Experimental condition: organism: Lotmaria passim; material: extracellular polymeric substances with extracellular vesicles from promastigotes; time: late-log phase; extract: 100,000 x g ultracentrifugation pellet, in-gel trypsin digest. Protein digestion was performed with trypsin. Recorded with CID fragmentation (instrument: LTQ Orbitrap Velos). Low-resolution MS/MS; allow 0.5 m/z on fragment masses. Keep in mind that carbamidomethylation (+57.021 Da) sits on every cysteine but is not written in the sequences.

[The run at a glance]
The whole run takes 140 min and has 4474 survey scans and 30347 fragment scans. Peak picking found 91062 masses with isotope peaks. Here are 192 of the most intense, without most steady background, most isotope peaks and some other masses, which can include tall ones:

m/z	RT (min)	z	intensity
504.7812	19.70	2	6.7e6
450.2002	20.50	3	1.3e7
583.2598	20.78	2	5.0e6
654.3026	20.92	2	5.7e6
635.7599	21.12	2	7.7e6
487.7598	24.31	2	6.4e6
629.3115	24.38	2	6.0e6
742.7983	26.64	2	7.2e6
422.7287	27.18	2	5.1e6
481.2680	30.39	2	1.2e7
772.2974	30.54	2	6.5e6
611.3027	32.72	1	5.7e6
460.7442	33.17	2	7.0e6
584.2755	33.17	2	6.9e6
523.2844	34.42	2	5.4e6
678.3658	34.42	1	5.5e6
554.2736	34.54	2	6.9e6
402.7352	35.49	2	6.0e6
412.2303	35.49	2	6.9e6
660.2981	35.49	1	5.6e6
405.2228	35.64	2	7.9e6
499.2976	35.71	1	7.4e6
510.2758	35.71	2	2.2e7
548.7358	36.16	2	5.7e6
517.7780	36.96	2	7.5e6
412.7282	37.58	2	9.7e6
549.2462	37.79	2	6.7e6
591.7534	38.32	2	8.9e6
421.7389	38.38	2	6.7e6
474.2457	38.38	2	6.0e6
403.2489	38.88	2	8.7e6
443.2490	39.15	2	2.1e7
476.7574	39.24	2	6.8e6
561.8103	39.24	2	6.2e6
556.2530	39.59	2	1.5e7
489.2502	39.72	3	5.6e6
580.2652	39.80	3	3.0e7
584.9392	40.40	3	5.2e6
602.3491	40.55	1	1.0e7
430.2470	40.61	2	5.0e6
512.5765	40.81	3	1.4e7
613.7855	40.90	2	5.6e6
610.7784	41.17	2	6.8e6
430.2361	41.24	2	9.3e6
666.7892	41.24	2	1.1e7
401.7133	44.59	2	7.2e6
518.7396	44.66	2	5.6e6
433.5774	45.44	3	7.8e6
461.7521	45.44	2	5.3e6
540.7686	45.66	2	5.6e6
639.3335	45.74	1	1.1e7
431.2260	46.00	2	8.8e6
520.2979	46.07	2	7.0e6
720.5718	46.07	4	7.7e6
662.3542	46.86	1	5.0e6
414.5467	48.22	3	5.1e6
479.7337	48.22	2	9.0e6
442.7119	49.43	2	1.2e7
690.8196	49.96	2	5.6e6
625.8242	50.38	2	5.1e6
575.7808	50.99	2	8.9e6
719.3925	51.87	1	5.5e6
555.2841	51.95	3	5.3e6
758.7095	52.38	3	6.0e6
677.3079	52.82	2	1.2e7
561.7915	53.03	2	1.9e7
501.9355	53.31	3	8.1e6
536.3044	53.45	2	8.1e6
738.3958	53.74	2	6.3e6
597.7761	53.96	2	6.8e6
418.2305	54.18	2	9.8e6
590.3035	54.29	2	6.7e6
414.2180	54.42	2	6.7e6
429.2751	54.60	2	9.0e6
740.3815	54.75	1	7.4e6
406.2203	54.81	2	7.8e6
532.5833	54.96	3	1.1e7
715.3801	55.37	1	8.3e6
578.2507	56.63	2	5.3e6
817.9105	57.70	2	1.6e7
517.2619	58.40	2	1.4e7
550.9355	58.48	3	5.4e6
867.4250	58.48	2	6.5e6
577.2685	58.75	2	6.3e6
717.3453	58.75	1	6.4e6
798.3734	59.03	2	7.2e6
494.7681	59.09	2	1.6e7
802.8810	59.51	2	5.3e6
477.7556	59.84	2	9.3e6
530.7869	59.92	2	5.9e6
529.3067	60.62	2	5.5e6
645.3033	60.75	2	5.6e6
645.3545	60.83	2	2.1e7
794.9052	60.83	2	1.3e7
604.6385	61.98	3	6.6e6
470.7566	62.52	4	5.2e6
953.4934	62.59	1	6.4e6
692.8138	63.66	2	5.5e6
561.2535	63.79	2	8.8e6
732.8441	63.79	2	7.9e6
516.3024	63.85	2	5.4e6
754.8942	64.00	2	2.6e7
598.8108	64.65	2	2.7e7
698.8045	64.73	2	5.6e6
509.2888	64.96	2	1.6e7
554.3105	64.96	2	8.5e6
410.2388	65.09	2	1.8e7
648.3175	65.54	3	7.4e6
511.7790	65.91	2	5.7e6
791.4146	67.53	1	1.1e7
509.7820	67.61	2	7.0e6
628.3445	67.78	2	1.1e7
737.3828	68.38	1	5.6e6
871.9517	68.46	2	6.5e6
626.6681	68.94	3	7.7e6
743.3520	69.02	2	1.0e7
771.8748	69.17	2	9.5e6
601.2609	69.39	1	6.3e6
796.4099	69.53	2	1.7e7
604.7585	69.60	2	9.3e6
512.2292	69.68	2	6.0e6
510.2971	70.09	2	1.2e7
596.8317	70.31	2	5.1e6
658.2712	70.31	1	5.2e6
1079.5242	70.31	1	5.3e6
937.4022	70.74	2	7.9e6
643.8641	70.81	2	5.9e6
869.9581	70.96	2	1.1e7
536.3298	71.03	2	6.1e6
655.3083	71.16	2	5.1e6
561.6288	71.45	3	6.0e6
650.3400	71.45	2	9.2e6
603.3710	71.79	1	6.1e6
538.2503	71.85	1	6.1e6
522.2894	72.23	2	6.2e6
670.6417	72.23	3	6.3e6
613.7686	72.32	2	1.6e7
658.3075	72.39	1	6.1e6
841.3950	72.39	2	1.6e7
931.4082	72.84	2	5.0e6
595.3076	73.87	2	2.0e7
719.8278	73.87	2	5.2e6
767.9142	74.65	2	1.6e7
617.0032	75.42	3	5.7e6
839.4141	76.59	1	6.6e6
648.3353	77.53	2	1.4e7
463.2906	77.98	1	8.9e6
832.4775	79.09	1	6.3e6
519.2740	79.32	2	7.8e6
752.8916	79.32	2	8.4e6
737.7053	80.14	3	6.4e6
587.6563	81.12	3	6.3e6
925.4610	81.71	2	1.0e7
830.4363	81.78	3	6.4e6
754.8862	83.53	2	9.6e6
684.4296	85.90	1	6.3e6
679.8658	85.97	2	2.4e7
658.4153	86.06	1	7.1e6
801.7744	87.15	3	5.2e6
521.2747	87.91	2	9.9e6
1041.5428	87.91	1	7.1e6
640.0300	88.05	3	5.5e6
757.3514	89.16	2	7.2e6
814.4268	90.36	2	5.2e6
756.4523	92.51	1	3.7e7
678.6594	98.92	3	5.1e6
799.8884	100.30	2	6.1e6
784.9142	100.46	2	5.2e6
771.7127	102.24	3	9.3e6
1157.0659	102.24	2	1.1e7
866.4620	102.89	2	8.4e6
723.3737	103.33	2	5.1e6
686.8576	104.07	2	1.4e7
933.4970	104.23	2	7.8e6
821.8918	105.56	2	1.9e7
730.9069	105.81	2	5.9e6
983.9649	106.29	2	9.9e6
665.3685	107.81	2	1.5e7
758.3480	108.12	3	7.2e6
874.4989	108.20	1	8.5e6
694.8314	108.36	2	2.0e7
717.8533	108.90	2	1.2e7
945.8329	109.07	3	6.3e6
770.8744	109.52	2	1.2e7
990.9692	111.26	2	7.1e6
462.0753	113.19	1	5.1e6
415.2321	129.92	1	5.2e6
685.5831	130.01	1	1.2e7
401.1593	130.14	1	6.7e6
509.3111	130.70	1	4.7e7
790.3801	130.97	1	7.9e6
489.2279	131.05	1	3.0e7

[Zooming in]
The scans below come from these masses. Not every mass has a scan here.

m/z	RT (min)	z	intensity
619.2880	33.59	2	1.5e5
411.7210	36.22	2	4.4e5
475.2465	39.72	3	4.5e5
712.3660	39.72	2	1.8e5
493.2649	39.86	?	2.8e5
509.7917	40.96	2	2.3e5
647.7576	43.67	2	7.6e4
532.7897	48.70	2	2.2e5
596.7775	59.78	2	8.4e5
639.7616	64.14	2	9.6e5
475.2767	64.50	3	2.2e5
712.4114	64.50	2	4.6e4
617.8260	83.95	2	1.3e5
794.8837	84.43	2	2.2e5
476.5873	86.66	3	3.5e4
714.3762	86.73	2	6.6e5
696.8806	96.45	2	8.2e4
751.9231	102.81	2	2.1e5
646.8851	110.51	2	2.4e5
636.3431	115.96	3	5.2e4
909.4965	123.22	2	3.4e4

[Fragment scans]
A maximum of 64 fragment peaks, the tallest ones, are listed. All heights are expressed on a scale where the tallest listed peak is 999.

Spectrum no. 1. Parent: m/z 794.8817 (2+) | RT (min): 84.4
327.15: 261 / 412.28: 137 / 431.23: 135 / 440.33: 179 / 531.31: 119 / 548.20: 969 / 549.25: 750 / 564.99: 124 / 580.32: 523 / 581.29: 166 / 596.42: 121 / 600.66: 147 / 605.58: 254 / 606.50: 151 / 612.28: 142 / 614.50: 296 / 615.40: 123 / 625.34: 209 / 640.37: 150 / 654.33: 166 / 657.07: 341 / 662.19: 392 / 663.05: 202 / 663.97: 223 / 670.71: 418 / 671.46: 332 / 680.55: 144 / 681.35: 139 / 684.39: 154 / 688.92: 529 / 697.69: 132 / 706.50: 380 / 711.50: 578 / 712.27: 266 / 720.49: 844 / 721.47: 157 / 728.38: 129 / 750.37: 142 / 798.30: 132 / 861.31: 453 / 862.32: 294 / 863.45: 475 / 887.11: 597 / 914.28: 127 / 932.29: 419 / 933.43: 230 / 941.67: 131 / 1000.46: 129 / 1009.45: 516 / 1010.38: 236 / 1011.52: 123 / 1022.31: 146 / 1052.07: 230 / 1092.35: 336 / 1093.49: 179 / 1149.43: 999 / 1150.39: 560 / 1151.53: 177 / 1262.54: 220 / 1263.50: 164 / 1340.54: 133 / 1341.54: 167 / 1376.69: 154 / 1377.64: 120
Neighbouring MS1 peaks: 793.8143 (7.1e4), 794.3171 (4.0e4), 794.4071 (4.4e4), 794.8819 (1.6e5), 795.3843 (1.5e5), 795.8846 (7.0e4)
Fragment matches: y11+ (1149.43) | b14++ (720.49) | y11+ M+1 (1150.39) | y13++ (688.92) | y5+ (580.32) | b10+ (1009.45) | y8+ (861.31) | y9+ (932.29) | y10+ (1092.35) | y8+ M+1 (862.32) | b3+ (327.15) | b10+ M+1 (1010.38) | y9+ M+1 (933.43) | y12+ (1262.54) | y10+ M+1 (1093.49) | b4+ (440.33) | y5+ M+1 (581.29) | y12+ M+1 (1263.50) | y13+ (1376.69) | a4+ (412.28) | y8++ (431.23) | b13+ (1340.54) | b8-NH3+ (798.30) | b7+ (728.38) | y13+ M+1 (1377.64)
Top candidate: LVNLGCASGHPSFVM
Assignment confidence: 99%

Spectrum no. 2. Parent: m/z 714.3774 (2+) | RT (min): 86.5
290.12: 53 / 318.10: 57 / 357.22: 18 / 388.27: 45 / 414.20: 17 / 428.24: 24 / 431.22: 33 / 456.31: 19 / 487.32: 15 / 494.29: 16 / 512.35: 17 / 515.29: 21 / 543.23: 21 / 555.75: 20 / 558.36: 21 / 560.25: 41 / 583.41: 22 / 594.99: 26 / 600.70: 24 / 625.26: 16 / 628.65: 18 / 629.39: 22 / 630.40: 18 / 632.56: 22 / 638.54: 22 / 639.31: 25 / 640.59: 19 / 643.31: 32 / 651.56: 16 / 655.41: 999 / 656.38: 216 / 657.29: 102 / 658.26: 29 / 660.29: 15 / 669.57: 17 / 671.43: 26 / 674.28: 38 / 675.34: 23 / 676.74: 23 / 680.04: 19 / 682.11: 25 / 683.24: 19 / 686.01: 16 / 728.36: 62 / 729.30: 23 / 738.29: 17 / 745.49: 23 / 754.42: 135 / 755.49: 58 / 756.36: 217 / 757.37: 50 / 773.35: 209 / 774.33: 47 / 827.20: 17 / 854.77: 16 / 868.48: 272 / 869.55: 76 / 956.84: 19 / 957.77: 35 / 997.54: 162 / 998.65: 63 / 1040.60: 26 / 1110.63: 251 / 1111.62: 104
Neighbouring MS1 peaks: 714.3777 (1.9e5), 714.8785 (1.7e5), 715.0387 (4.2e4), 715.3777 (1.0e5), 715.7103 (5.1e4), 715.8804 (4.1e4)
Fragment matches: y7+ (655.41) | y9+ (868.48) | y11+ (1110.63) | b6-NH3+ (756.36) | b6+ (773.35) | y10+ (997.54) | y8+ (754.42) | y9+ M+1 (869.55) | y10+ M+1 (998.65) | b2+ (318.10) | a2+ (290.12) | b6-NH3+ M+1 (757.37) | b6+ M+1 (774.33) | y4+ (388.27) | b4+ (560.25) | b5+ (674.28) | b3+ (431.22) | b9+ (1040.60) | y6+ (558.36) | b4-NH3+ (543.23) | y5+ (487.32)
Top candidate: WMLENVPAVAAAR
Assignment confidence: 99%

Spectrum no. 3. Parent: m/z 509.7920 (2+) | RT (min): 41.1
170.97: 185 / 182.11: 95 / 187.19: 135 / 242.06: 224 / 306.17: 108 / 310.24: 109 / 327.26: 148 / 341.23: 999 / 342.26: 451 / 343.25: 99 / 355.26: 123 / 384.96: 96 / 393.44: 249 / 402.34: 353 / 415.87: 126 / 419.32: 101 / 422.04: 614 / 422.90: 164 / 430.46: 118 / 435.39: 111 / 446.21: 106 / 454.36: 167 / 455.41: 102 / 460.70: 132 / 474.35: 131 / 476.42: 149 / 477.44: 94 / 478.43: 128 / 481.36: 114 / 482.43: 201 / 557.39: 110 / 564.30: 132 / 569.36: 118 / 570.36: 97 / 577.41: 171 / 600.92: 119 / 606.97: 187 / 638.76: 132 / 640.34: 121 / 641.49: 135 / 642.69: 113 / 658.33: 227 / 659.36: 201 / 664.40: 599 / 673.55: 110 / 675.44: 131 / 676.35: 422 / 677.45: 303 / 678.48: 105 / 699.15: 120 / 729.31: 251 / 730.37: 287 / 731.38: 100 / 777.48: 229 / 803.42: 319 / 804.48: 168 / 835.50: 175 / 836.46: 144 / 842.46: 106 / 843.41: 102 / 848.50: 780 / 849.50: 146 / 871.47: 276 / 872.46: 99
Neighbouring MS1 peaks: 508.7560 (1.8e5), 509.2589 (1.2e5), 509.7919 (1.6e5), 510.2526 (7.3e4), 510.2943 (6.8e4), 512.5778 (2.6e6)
Fragment matches: y8+ (848.50) | y6+ (664.40) | y7+ (777.48) | b3+ (242.06) | y5+ (577.41) | y4+ (476.42) | a4+ (327.26) | y8+ M+1 (849.50) | b4+ (355.26)
Top candidate: VAALSTISEK
Assignment confidence: 95%

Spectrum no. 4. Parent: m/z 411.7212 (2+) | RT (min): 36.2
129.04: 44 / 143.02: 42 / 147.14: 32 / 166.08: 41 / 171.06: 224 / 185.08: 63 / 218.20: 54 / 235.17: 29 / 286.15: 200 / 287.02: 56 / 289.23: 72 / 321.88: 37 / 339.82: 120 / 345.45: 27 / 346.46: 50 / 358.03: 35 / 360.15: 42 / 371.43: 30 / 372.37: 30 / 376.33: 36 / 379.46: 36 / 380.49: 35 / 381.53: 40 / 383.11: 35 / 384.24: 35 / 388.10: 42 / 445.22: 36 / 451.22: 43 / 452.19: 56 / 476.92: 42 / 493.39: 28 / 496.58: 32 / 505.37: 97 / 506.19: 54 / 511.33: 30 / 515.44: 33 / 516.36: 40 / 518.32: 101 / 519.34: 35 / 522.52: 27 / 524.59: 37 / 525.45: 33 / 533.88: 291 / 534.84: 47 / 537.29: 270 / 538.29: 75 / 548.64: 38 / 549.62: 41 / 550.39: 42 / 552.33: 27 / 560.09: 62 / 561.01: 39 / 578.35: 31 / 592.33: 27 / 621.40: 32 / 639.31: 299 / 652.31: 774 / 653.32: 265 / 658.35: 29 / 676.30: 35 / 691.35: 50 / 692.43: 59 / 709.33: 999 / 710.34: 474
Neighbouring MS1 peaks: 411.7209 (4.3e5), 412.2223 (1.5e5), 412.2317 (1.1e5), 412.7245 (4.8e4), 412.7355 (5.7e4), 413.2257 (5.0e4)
Fragment matches: y7+ (709.33) | y6+ (652.31) | y7+ M+1 (710.34) | y5+ (537.29) | y6+ M+1 (653.32) | b2+ (171.06) | b3+ (286.15) | y5+ M+1 (538.29) | y3+ (289.23) | y2+ (218.20) | y7-H2O+ (691.35) | a2+ (143.02) | b7+ (676.30) | y1+ (147.14) | b7-H2O+ (658.35)
Top candidate: LGDFTAAK
Assignment confidence: 98%

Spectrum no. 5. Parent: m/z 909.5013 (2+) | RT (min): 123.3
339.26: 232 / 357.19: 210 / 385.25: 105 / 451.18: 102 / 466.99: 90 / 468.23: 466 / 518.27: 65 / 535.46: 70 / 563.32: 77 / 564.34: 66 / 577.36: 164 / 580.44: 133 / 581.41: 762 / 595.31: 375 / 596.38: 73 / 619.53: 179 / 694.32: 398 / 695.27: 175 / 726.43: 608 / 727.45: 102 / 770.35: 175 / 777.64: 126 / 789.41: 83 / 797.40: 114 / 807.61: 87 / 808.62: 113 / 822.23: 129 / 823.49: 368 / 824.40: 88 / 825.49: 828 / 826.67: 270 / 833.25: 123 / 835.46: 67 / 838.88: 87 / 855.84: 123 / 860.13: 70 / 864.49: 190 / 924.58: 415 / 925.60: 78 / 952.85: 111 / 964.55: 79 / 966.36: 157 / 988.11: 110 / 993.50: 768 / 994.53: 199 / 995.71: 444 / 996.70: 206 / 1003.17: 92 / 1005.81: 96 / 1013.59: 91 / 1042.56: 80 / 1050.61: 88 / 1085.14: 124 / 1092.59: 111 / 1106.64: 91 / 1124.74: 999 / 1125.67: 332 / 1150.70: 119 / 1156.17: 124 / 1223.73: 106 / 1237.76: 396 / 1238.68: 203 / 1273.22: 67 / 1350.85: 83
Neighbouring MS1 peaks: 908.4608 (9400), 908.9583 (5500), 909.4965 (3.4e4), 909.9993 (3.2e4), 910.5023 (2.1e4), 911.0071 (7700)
Fragment matches: y10+ (1124.74) | y7+ (825.49) | b9+ (993.50) | b5+ (581.41) | y6+ (726.43) | b4+ (468.23) | y9+ (995.71) | y8+ (924.58) | b6+ (694.32) | y11+ (1237.76) | y5+ (595.31) | b7+ (823.49) | y10+ M+1 (1125.67) | y7+ M+1 (826.67) | b3+ (339.26) | y9+ M+1 (996.70) | y11+ M+1 (1238.68) | b9+ M+1 (994.53) | y11++ (619.53) | b6+ M+1 (695.27) | y5-H2O+ (577.36) | y14++ (797.40) | b10+ (1092.59) | b11+ (1223.73) | y3+ (385.25) | b4-NH3+ (451.18) | y6+ M+1 (727.45) | y10-H2O+ (1106.64) | b7+ M+1 (824.40) | y12+ (1350.85) | y8+ M+1 (925.60) | b5-H2O+ (563.32) | y5+ M+1 (596.38)
Top candidate: (pyro)-QINELIEAVVMPITHK
Assignment confidence: 99%

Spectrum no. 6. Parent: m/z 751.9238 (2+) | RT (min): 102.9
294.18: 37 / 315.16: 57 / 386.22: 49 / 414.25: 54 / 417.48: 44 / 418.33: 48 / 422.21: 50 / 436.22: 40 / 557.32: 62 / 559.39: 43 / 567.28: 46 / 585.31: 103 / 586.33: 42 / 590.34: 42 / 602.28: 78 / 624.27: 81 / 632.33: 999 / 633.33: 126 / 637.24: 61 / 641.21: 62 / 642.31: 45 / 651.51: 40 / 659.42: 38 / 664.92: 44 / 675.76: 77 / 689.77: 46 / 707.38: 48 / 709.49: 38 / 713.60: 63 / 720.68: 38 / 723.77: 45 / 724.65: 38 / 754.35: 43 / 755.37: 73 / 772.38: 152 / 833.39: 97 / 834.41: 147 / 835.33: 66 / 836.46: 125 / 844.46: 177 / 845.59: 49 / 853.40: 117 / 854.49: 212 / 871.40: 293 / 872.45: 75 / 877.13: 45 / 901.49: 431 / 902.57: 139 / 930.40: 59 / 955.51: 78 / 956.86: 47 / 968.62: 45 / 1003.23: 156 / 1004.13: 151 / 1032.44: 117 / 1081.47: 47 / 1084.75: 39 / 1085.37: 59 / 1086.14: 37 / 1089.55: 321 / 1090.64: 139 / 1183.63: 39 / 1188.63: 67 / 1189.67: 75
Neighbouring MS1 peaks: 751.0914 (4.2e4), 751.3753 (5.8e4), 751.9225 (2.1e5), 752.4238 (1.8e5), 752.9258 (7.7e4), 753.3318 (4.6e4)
Fragment matches: y5+ (632.33) | y8+ (901.49) | y10+ (1089.55) | b9+ (871.40) | b9-NH3+ (854.49) | y7+ (844.46) | y10+ M+1 (1090.64) | y8+ M+1 (902.57) | y5+ M+1 (633.33) | b9-H2O+ (853.40) | y9+ (1032.44) | b6-NH3+ (585.31) | b6+ (602.28) | b9+ M+1 (872.45) | y11+ (1188.63) | b7-H2O+ (641.21) | b3+ (315.16) | b4+ (414.25) | y3+ (422.21) | a4+ (386.22) | y7+ M+1 (845.59) | b11+ (1081.47) | b10+ (968.62) | b6-NH3+ M+1 (586.33) | y2+ (294.18)
Top candidate: SNLVGMGVIPLQFK
Assignment confidence: 55%
Also possible: SNLVGMGIVPLQFK (40%)
Two adjacent residues could be the other way round.

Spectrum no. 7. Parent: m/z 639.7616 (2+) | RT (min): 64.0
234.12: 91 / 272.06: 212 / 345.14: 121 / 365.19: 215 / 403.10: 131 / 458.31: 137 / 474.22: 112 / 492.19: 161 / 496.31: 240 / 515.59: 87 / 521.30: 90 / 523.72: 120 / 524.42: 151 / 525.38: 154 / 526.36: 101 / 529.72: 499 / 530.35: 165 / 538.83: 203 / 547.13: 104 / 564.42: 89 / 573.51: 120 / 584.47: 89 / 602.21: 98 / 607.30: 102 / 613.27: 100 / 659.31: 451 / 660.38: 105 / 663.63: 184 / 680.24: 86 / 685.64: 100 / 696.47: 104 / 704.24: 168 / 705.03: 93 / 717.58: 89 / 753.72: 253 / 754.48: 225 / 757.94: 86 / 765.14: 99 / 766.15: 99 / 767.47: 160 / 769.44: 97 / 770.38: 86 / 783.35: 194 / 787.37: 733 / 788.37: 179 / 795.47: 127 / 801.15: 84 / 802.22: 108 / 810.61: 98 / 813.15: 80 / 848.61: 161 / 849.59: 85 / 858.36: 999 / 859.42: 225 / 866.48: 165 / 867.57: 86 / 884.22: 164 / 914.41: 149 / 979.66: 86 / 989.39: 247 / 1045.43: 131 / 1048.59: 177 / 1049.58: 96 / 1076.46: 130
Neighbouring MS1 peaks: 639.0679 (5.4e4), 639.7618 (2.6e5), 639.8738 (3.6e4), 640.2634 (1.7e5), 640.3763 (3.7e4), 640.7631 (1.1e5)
Fragment matches: y7+ (858.36) | y6+ (787.37) | y9-H2O++ (529.72) | y5+ (659.31) | y8+ (989.39) | y4+ (496.31) | y7+ M+1 (859.42) | y3+ (365.19) | b3-H2O+ (272.06) | y9++ (538.83) | b7+ (783.35) | y6+ M+1 (788.37) | b5+ (492.19) | b8+ (914.41) | b4-H2O+ (403.10) | b9+ (1045.43) | y9+ (1076.46) | b5-H2O+ (474.22) | y5+ M+1 (660.38) | b6-H2O+ (602.21) | y2+ (234.12)
Top candidate: DSSMAQYMMSK
Assignment confidence: 99%

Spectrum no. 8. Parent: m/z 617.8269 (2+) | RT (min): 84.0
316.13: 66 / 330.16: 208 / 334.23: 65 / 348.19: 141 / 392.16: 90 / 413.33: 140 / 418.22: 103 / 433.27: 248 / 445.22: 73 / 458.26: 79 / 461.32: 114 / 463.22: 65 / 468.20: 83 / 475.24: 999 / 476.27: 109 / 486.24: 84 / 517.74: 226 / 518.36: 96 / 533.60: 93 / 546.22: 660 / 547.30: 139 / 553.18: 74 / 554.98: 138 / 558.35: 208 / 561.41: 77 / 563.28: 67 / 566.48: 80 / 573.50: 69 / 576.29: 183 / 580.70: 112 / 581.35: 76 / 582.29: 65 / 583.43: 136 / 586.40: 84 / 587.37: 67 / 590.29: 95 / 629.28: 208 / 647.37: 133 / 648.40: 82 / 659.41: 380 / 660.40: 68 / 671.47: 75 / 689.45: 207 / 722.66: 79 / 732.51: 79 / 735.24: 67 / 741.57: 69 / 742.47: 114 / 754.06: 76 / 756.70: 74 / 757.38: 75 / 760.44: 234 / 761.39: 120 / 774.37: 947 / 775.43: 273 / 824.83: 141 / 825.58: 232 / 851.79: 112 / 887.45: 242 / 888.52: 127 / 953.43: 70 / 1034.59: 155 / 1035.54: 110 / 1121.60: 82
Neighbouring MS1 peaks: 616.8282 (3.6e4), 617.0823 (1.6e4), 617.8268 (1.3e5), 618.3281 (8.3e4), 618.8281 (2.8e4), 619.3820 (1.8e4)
Fragment matches: y4+ (475.24) | y7+ (774.37) | y5+ (546.22) | y6+ (659.41) | y7+ M+1 (775.43) | a4+ (433.27) | y8+ (887.45) | b7+ (760.44) | y9++ (517.74) | b5-H2O+ (558.35) | b3-H2O+ (330.16) | b6+ (689.45) | b5+ (576.29) | y9+ (1034.59) | b3+ (348.19) | y5+ M+1 (547.30) | y8+ M+1 (888.52) | b7+ M+1 (761.39) | b4+ (461.32) | b7-H2O+ (742.47) | y9+ M+1 (1035.54) | y4+ M+1 (476.27) | y3+ (418.22) | y10+ (1121.60) | a7+ (732.51) | y4-NH3+ (458.26) | y10++ (561.41) | y7-NH3+ (757.38) | b6-H2O+ (671.47) | y6+ M+1 (660.40)
Top candidate: ISFIDLAGNER
Assignment confidence: 99%

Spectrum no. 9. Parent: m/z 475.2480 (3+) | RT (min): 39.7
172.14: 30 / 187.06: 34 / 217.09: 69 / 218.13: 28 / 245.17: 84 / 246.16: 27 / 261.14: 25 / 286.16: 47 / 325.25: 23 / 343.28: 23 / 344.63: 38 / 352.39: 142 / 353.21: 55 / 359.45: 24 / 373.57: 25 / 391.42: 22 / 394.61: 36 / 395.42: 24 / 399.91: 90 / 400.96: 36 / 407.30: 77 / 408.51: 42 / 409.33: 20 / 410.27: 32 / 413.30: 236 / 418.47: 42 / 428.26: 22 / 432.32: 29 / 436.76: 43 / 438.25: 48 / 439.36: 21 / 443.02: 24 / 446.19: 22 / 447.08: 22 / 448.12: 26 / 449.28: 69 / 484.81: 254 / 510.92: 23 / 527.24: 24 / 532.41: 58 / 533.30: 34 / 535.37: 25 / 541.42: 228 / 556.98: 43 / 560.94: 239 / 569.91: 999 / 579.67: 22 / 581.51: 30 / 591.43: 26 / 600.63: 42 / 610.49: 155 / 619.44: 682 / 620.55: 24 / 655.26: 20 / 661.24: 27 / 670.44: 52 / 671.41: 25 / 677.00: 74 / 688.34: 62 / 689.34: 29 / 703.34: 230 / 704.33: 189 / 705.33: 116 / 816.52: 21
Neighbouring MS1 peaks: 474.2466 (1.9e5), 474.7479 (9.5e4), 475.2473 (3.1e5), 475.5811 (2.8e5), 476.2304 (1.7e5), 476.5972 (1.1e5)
Fragment matches: y12++ (569.91) | y13++ (619.44) | y10++ (484.81) | y12-H2O++ (560.94) | y13+++ (413.30) | y11++ (541.42) | y13-H2O++ (610.49) | y8++ (399.91) | b3+ (286.16) | b2+ (187.06) | y4+ (432.32) | y7+ (661.24) | b6+ (527.24) | b4+ (343.28)
Top candidate: ADVGIAVHGATDAAR
Assignment confidence: 99%

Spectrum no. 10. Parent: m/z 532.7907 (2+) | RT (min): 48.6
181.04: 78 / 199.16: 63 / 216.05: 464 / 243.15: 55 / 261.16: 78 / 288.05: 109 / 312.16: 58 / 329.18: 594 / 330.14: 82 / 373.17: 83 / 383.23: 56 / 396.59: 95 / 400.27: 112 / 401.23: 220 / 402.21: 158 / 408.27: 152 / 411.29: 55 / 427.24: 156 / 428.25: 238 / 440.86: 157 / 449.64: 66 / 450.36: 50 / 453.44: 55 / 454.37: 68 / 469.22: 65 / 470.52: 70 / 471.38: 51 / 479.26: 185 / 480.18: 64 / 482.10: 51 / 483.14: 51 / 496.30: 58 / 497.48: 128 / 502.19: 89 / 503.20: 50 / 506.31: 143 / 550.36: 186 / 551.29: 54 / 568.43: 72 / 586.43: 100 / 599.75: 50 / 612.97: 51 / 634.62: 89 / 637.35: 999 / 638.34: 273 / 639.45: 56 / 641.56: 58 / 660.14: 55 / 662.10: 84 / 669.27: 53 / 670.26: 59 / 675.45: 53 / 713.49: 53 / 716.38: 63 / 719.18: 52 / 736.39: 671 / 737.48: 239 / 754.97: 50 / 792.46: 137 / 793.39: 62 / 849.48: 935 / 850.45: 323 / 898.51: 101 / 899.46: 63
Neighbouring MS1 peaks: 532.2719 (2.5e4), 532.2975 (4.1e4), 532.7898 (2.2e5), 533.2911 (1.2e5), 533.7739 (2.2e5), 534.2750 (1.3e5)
Fragment matches: y6+ (637.35) | y8+ (849.48) | y7+ (736.39) | b3+ (329.18) | b2+ (216.05) | y8+ M+1 (850.45) | y6+ M+1 (638.34) | y7+ M+1 (737.48) | b4+ (428.25) | y5+ (550.36) | y4+ (479.26) | y3+ (408.27) | a4+ (400.27) | b6+ (586.43) | y2+ (261.16) | y4+ M+1 (480.18) | b2-NH3+ (199.16) | b3-NH3+ (312.16) | y2-H2O+ (243.15) | b4-NH3+ (411.29) | y5+ M+1 (551.29)
Top candidate: SQLVSAAFNK
Assignment confidence: 99%

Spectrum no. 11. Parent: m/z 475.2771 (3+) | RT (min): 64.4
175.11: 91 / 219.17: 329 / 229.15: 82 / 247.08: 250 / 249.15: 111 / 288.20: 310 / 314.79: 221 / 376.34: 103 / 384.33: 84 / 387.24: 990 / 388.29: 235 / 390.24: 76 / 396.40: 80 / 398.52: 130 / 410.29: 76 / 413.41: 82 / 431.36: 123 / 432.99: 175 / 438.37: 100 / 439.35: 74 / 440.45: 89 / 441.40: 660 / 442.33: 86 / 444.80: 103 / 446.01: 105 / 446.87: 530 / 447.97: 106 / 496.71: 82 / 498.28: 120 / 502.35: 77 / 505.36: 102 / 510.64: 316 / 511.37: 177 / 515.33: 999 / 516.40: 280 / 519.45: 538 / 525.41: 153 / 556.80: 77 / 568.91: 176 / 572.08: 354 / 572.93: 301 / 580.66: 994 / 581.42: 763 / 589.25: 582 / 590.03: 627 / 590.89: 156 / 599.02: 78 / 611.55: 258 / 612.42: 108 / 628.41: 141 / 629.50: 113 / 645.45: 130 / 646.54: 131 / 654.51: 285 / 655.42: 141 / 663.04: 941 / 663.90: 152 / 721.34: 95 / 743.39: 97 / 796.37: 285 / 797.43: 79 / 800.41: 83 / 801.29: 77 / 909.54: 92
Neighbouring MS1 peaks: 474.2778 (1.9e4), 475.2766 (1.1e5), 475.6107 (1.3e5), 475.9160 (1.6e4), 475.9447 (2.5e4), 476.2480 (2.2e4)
Fragment matches: y4+ (515.33) | y3+ (387.24) | y11++ (663.04) | y10++ (589.25) | b9++ (519.45) | a2+ (219.17) | y2+ (288.20) | b7+ (796.37) | y4+ M+1 (516.40) | b2+ (247.08) | y3+ M+1 (388.29) | y5++ (314.79) | b10++ (568.91) | y9++ (525.41) | y5+ (628.41) | y4-NH3+ (498.28) | b8+ (909.54) | y1+ (175.11) | b2-H2O+ (229.15) | b7+ M+1 (797.43)
Top candidate: VFQHLGNLQVLR
Assignment confidence: 95%

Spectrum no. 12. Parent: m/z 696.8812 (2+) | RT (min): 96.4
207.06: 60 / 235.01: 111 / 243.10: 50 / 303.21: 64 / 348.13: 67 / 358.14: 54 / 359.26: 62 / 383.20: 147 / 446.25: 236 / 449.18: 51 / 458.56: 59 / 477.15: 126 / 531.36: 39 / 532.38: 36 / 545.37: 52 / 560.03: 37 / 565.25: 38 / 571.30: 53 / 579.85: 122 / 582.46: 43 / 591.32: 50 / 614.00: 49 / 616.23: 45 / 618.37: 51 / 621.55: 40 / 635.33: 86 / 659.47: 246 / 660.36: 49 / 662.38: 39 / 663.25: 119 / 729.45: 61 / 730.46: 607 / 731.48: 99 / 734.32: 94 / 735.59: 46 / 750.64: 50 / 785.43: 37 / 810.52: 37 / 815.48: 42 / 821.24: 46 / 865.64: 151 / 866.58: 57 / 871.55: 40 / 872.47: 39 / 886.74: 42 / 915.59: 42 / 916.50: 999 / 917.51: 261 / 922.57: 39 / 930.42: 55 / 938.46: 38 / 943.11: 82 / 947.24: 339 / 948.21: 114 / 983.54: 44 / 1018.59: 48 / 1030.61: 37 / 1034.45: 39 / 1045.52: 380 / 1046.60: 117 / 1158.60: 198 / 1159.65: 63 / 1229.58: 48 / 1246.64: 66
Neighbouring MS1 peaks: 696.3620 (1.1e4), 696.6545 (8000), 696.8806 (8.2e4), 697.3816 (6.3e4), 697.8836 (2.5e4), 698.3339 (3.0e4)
Fragment matches: y8+ (916.50) | y7+ (730.46) | y9+ (1045.52) | b8+ (947.24) | y8+ M+1 (917.51) | y6+ (659.47) | y4+ (446.25) | y10+ (1158.60) | b4+ (477.15) | y10++ (579.85) | b5+ (663.25) | y9+ M+1 (1046.60) | b8+ M+1 (948.21) | b2+ (235.01) | y7+ M+1 (731.48) | b6+ (734.32) | a5+ (635.33) | b3+ (348.13) | b11+ (1246.64) | y10+ M+1 (1159.65) | y3+ (359.26) | a2+ (207.06) | b8-NH3+ (930.42) | y5+ (545.37) | a4+ (449.18) | y6+ M+1 (660.36) | b9+ (1034.45)
Top candidate: YALEWANVSLVK
Assignment confidence: 99%

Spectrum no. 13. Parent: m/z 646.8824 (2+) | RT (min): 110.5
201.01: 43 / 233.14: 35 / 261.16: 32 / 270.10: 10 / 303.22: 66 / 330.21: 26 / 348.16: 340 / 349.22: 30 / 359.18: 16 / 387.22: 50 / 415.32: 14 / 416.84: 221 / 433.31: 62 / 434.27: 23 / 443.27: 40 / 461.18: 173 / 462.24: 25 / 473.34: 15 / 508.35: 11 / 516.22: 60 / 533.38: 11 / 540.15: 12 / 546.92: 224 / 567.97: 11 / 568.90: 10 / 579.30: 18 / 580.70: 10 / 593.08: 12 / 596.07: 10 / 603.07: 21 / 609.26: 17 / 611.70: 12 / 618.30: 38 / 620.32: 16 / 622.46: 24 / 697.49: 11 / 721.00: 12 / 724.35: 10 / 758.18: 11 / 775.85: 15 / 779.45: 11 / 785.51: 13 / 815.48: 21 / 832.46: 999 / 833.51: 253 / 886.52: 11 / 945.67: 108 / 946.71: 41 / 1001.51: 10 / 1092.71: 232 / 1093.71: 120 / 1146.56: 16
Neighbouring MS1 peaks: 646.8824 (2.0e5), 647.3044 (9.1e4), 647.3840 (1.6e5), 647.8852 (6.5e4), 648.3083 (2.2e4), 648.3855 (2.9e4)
Fragment matches: y7+ (832.46) | b3+ (348.16) | y7+ M+1 (833.51) | y9+ (1092.71) | y9++ (546.92) | y7++ (416.84) | b4+ (461.18) | y9+ M+1 (1093.71) | y8+ (945.67) | a4+ (433.31) | b2+ (201.01) | y8+ M+1 (946.71) | b4-H2O+ (443.27) | b3-H2O+ (330.21) | b4+ M+1 (462.24) | y5+ (622.46) | y7-NH3+ (815.48)
Top candidate: SIFLPLNTFLK
Assignment confidence: 99%

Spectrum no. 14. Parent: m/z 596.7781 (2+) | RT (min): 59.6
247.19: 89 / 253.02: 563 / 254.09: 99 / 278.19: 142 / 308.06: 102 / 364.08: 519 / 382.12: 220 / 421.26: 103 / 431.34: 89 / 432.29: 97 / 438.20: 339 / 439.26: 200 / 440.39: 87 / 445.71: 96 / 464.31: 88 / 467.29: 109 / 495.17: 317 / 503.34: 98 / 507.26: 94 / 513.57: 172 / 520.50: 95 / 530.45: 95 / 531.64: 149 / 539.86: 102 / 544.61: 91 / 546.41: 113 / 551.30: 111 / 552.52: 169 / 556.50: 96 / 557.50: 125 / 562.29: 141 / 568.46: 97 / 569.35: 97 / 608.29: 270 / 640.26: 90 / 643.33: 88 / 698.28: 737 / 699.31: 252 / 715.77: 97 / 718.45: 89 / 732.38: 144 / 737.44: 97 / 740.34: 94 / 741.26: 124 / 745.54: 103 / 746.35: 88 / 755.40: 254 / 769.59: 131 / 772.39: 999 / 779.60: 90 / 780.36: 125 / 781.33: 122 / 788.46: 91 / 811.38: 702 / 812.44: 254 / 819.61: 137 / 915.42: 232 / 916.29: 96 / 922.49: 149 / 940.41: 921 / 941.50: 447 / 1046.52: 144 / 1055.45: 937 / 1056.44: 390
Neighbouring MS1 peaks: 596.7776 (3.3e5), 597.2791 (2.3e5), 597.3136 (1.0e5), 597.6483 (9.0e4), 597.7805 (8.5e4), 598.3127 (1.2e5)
Fragment matches: y8+ (1055.45) | y7+ (940.41) | y5+ (698.28) | y6+ (811.38) | b2+ (253.02) | b3-H2O+ (364.08) | y7+ M+1 (941.50) | y8+ M+1 (1056.44) | y3+ (438.20) | b4+ (495.17) | b5+ (608.29) | y6+ M+1 (812.44) | b6+ (755.40) | y5+ M+1 (699.31) | b7+ (915.42) | b3+ (382.12) | b8+ (1046.52) | y2+ (278.19) | b6-H2O+ (737.44) | b7+ M+1 (916.29)
Top candidate: HDEILFCMK
Assignment confidence: 99%

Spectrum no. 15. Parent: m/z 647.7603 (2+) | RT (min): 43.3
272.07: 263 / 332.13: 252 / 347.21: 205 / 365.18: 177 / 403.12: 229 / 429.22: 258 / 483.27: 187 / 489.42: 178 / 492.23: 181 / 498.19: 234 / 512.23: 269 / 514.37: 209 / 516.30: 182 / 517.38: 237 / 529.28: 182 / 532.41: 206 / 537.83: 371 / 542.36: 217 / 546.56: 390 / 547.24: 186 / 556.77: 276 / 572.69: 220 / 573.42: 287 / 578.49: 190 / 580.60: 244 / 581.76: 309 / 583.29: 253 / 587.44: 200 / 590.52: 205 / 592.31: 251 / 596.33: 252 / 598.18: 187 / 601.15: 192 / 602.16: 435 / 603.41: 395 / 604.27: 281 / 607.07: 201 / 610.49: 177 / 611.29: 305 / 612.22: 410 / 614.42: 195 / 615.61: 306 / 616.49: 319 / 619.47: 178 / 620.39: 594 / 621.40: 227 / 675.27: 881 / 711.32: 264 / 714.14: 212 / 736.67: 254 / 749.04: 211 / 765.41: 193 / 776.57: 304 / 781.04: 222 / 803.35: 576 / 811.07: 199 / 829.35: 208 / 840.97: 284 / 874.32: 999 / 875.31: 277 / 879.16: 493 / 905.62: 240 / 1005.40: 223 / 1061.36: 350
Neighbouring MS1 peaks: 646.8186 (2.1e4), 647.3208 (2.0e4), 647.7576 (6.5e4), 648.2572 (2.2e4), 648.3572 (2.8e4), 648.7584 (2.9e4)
Relative to scan 7, this peptide measures about 16.00 Da heavier. The peaks in common include that scan's b5+ and y3+. Moved by the same mass: scan 7's b9+ to 1061.36, y4+ to 512.23, y5+ to 675.27, y6+ to 803.35, y7+ to 874.32.
Fragment matches: y7+ (874.32) | y5+ (675.27) | y6+ (803.35) | b9+ (1061.36) | y7+ M+1 (875.31) | y4+ (512.23) | b3-H2O+ (272.07) | b4-H2O+ (403.12) | y8+ (1005.40) | y3-H2O+ (347.21) | b5+ (492.23) | y3+ (365.18)
Top candidate: DSSMAQYM(ox)MSK
Assignment confidence: 90%
Also possible: DSSMAQYMM(ox)SK (5%)
Too few site-determining ions to place the modification firmly.

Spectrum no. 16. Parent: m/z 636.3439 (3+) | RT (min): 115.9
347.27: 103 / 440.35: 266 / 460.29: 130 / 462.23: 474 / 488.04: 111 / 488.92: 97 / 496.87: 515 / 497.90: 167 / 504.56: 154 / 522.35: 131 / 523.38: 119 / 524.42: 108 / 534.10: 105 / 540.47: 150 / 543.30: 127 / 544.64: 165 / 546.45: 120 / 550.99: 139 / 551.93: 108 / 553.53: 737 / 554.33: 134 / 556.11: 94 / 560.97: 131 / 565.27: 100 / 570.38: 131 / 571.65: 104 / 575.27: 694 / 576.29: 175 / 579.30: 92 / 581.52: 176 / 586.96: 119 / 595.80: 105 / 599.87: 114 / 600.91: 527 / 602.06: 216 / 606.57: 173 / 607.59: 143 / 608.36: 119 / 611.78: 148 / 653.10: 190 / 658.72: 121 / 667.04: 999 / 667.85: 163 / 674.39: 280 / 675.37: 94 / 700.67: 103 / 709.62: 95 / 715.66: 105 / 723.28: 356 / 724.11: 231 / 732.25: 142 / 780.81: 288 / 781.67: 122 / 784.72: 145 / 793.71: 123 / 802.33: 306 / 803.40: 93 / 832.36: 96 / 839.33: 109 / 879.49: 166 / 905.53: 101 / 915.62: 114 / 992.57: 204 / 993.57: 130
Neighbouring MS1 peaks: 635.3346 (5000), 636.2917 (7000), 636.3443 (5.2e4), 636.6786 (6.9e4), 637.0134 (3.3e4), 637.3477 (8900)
Fragment matches: b12++ (667.04) | b10++ (553.53) | y5+ (575.27) | b9++ (496.87) | y4+ (462.23) | b13++ (723.28) | y7+ (802.33) | y6+ (674.39) | b8++ (440.35) | b9+ (992.57) | y5+ M+1 (576.29) | b8+ (879.49) | b9+ M+1 (993.57) | y8+ (915.62) | y3+ (347.27) | y6+ M+1 (675.37) | y7+ M+1 (803.40)
Top candidate: AHPNVFNVLLQVLDDGR
Assignment confidence: 99%

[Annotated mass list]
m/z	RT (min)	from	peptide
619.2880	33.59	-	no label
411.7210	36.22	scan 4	LGDFTAAK
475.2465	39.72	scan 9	ADVGIAVHGATDAAR
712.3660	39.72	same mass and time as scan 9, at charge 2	ADVGIAVHGATDAAR
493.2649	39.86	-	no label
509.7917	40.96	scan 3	VAALSTISEK
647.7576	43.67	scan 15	DSSMAQYM(ox)MSK (site uncertain)
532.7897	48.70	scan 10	SQLVSAAFNK
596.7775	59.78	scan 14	HDEILFCMK
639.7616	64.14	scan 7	DSSMAQYMMSK
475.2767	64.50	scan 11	VFQHLGNLQVLR
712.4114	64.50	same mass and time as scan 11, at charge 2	VFQHLGNLQVLR
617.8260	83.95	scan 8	ISFIDLAGNER
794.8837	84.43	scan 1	LVNLGCASGHPSFVM
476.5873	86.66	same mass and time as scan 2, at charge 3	WMLENVPAVAAAR
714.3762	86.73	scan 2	WMLENVPAVAAAR
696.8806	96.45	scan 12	YALEWANVSLVK
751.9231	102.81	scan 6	SNLVGMGVIPLQFK (uncertain)
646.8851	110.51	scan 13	SIFLPLNTFLK
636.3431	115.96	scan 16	AHPNVFNVLLQVLDDGR
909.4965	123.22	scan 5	(pyro)-QINELIEAVVMPITHK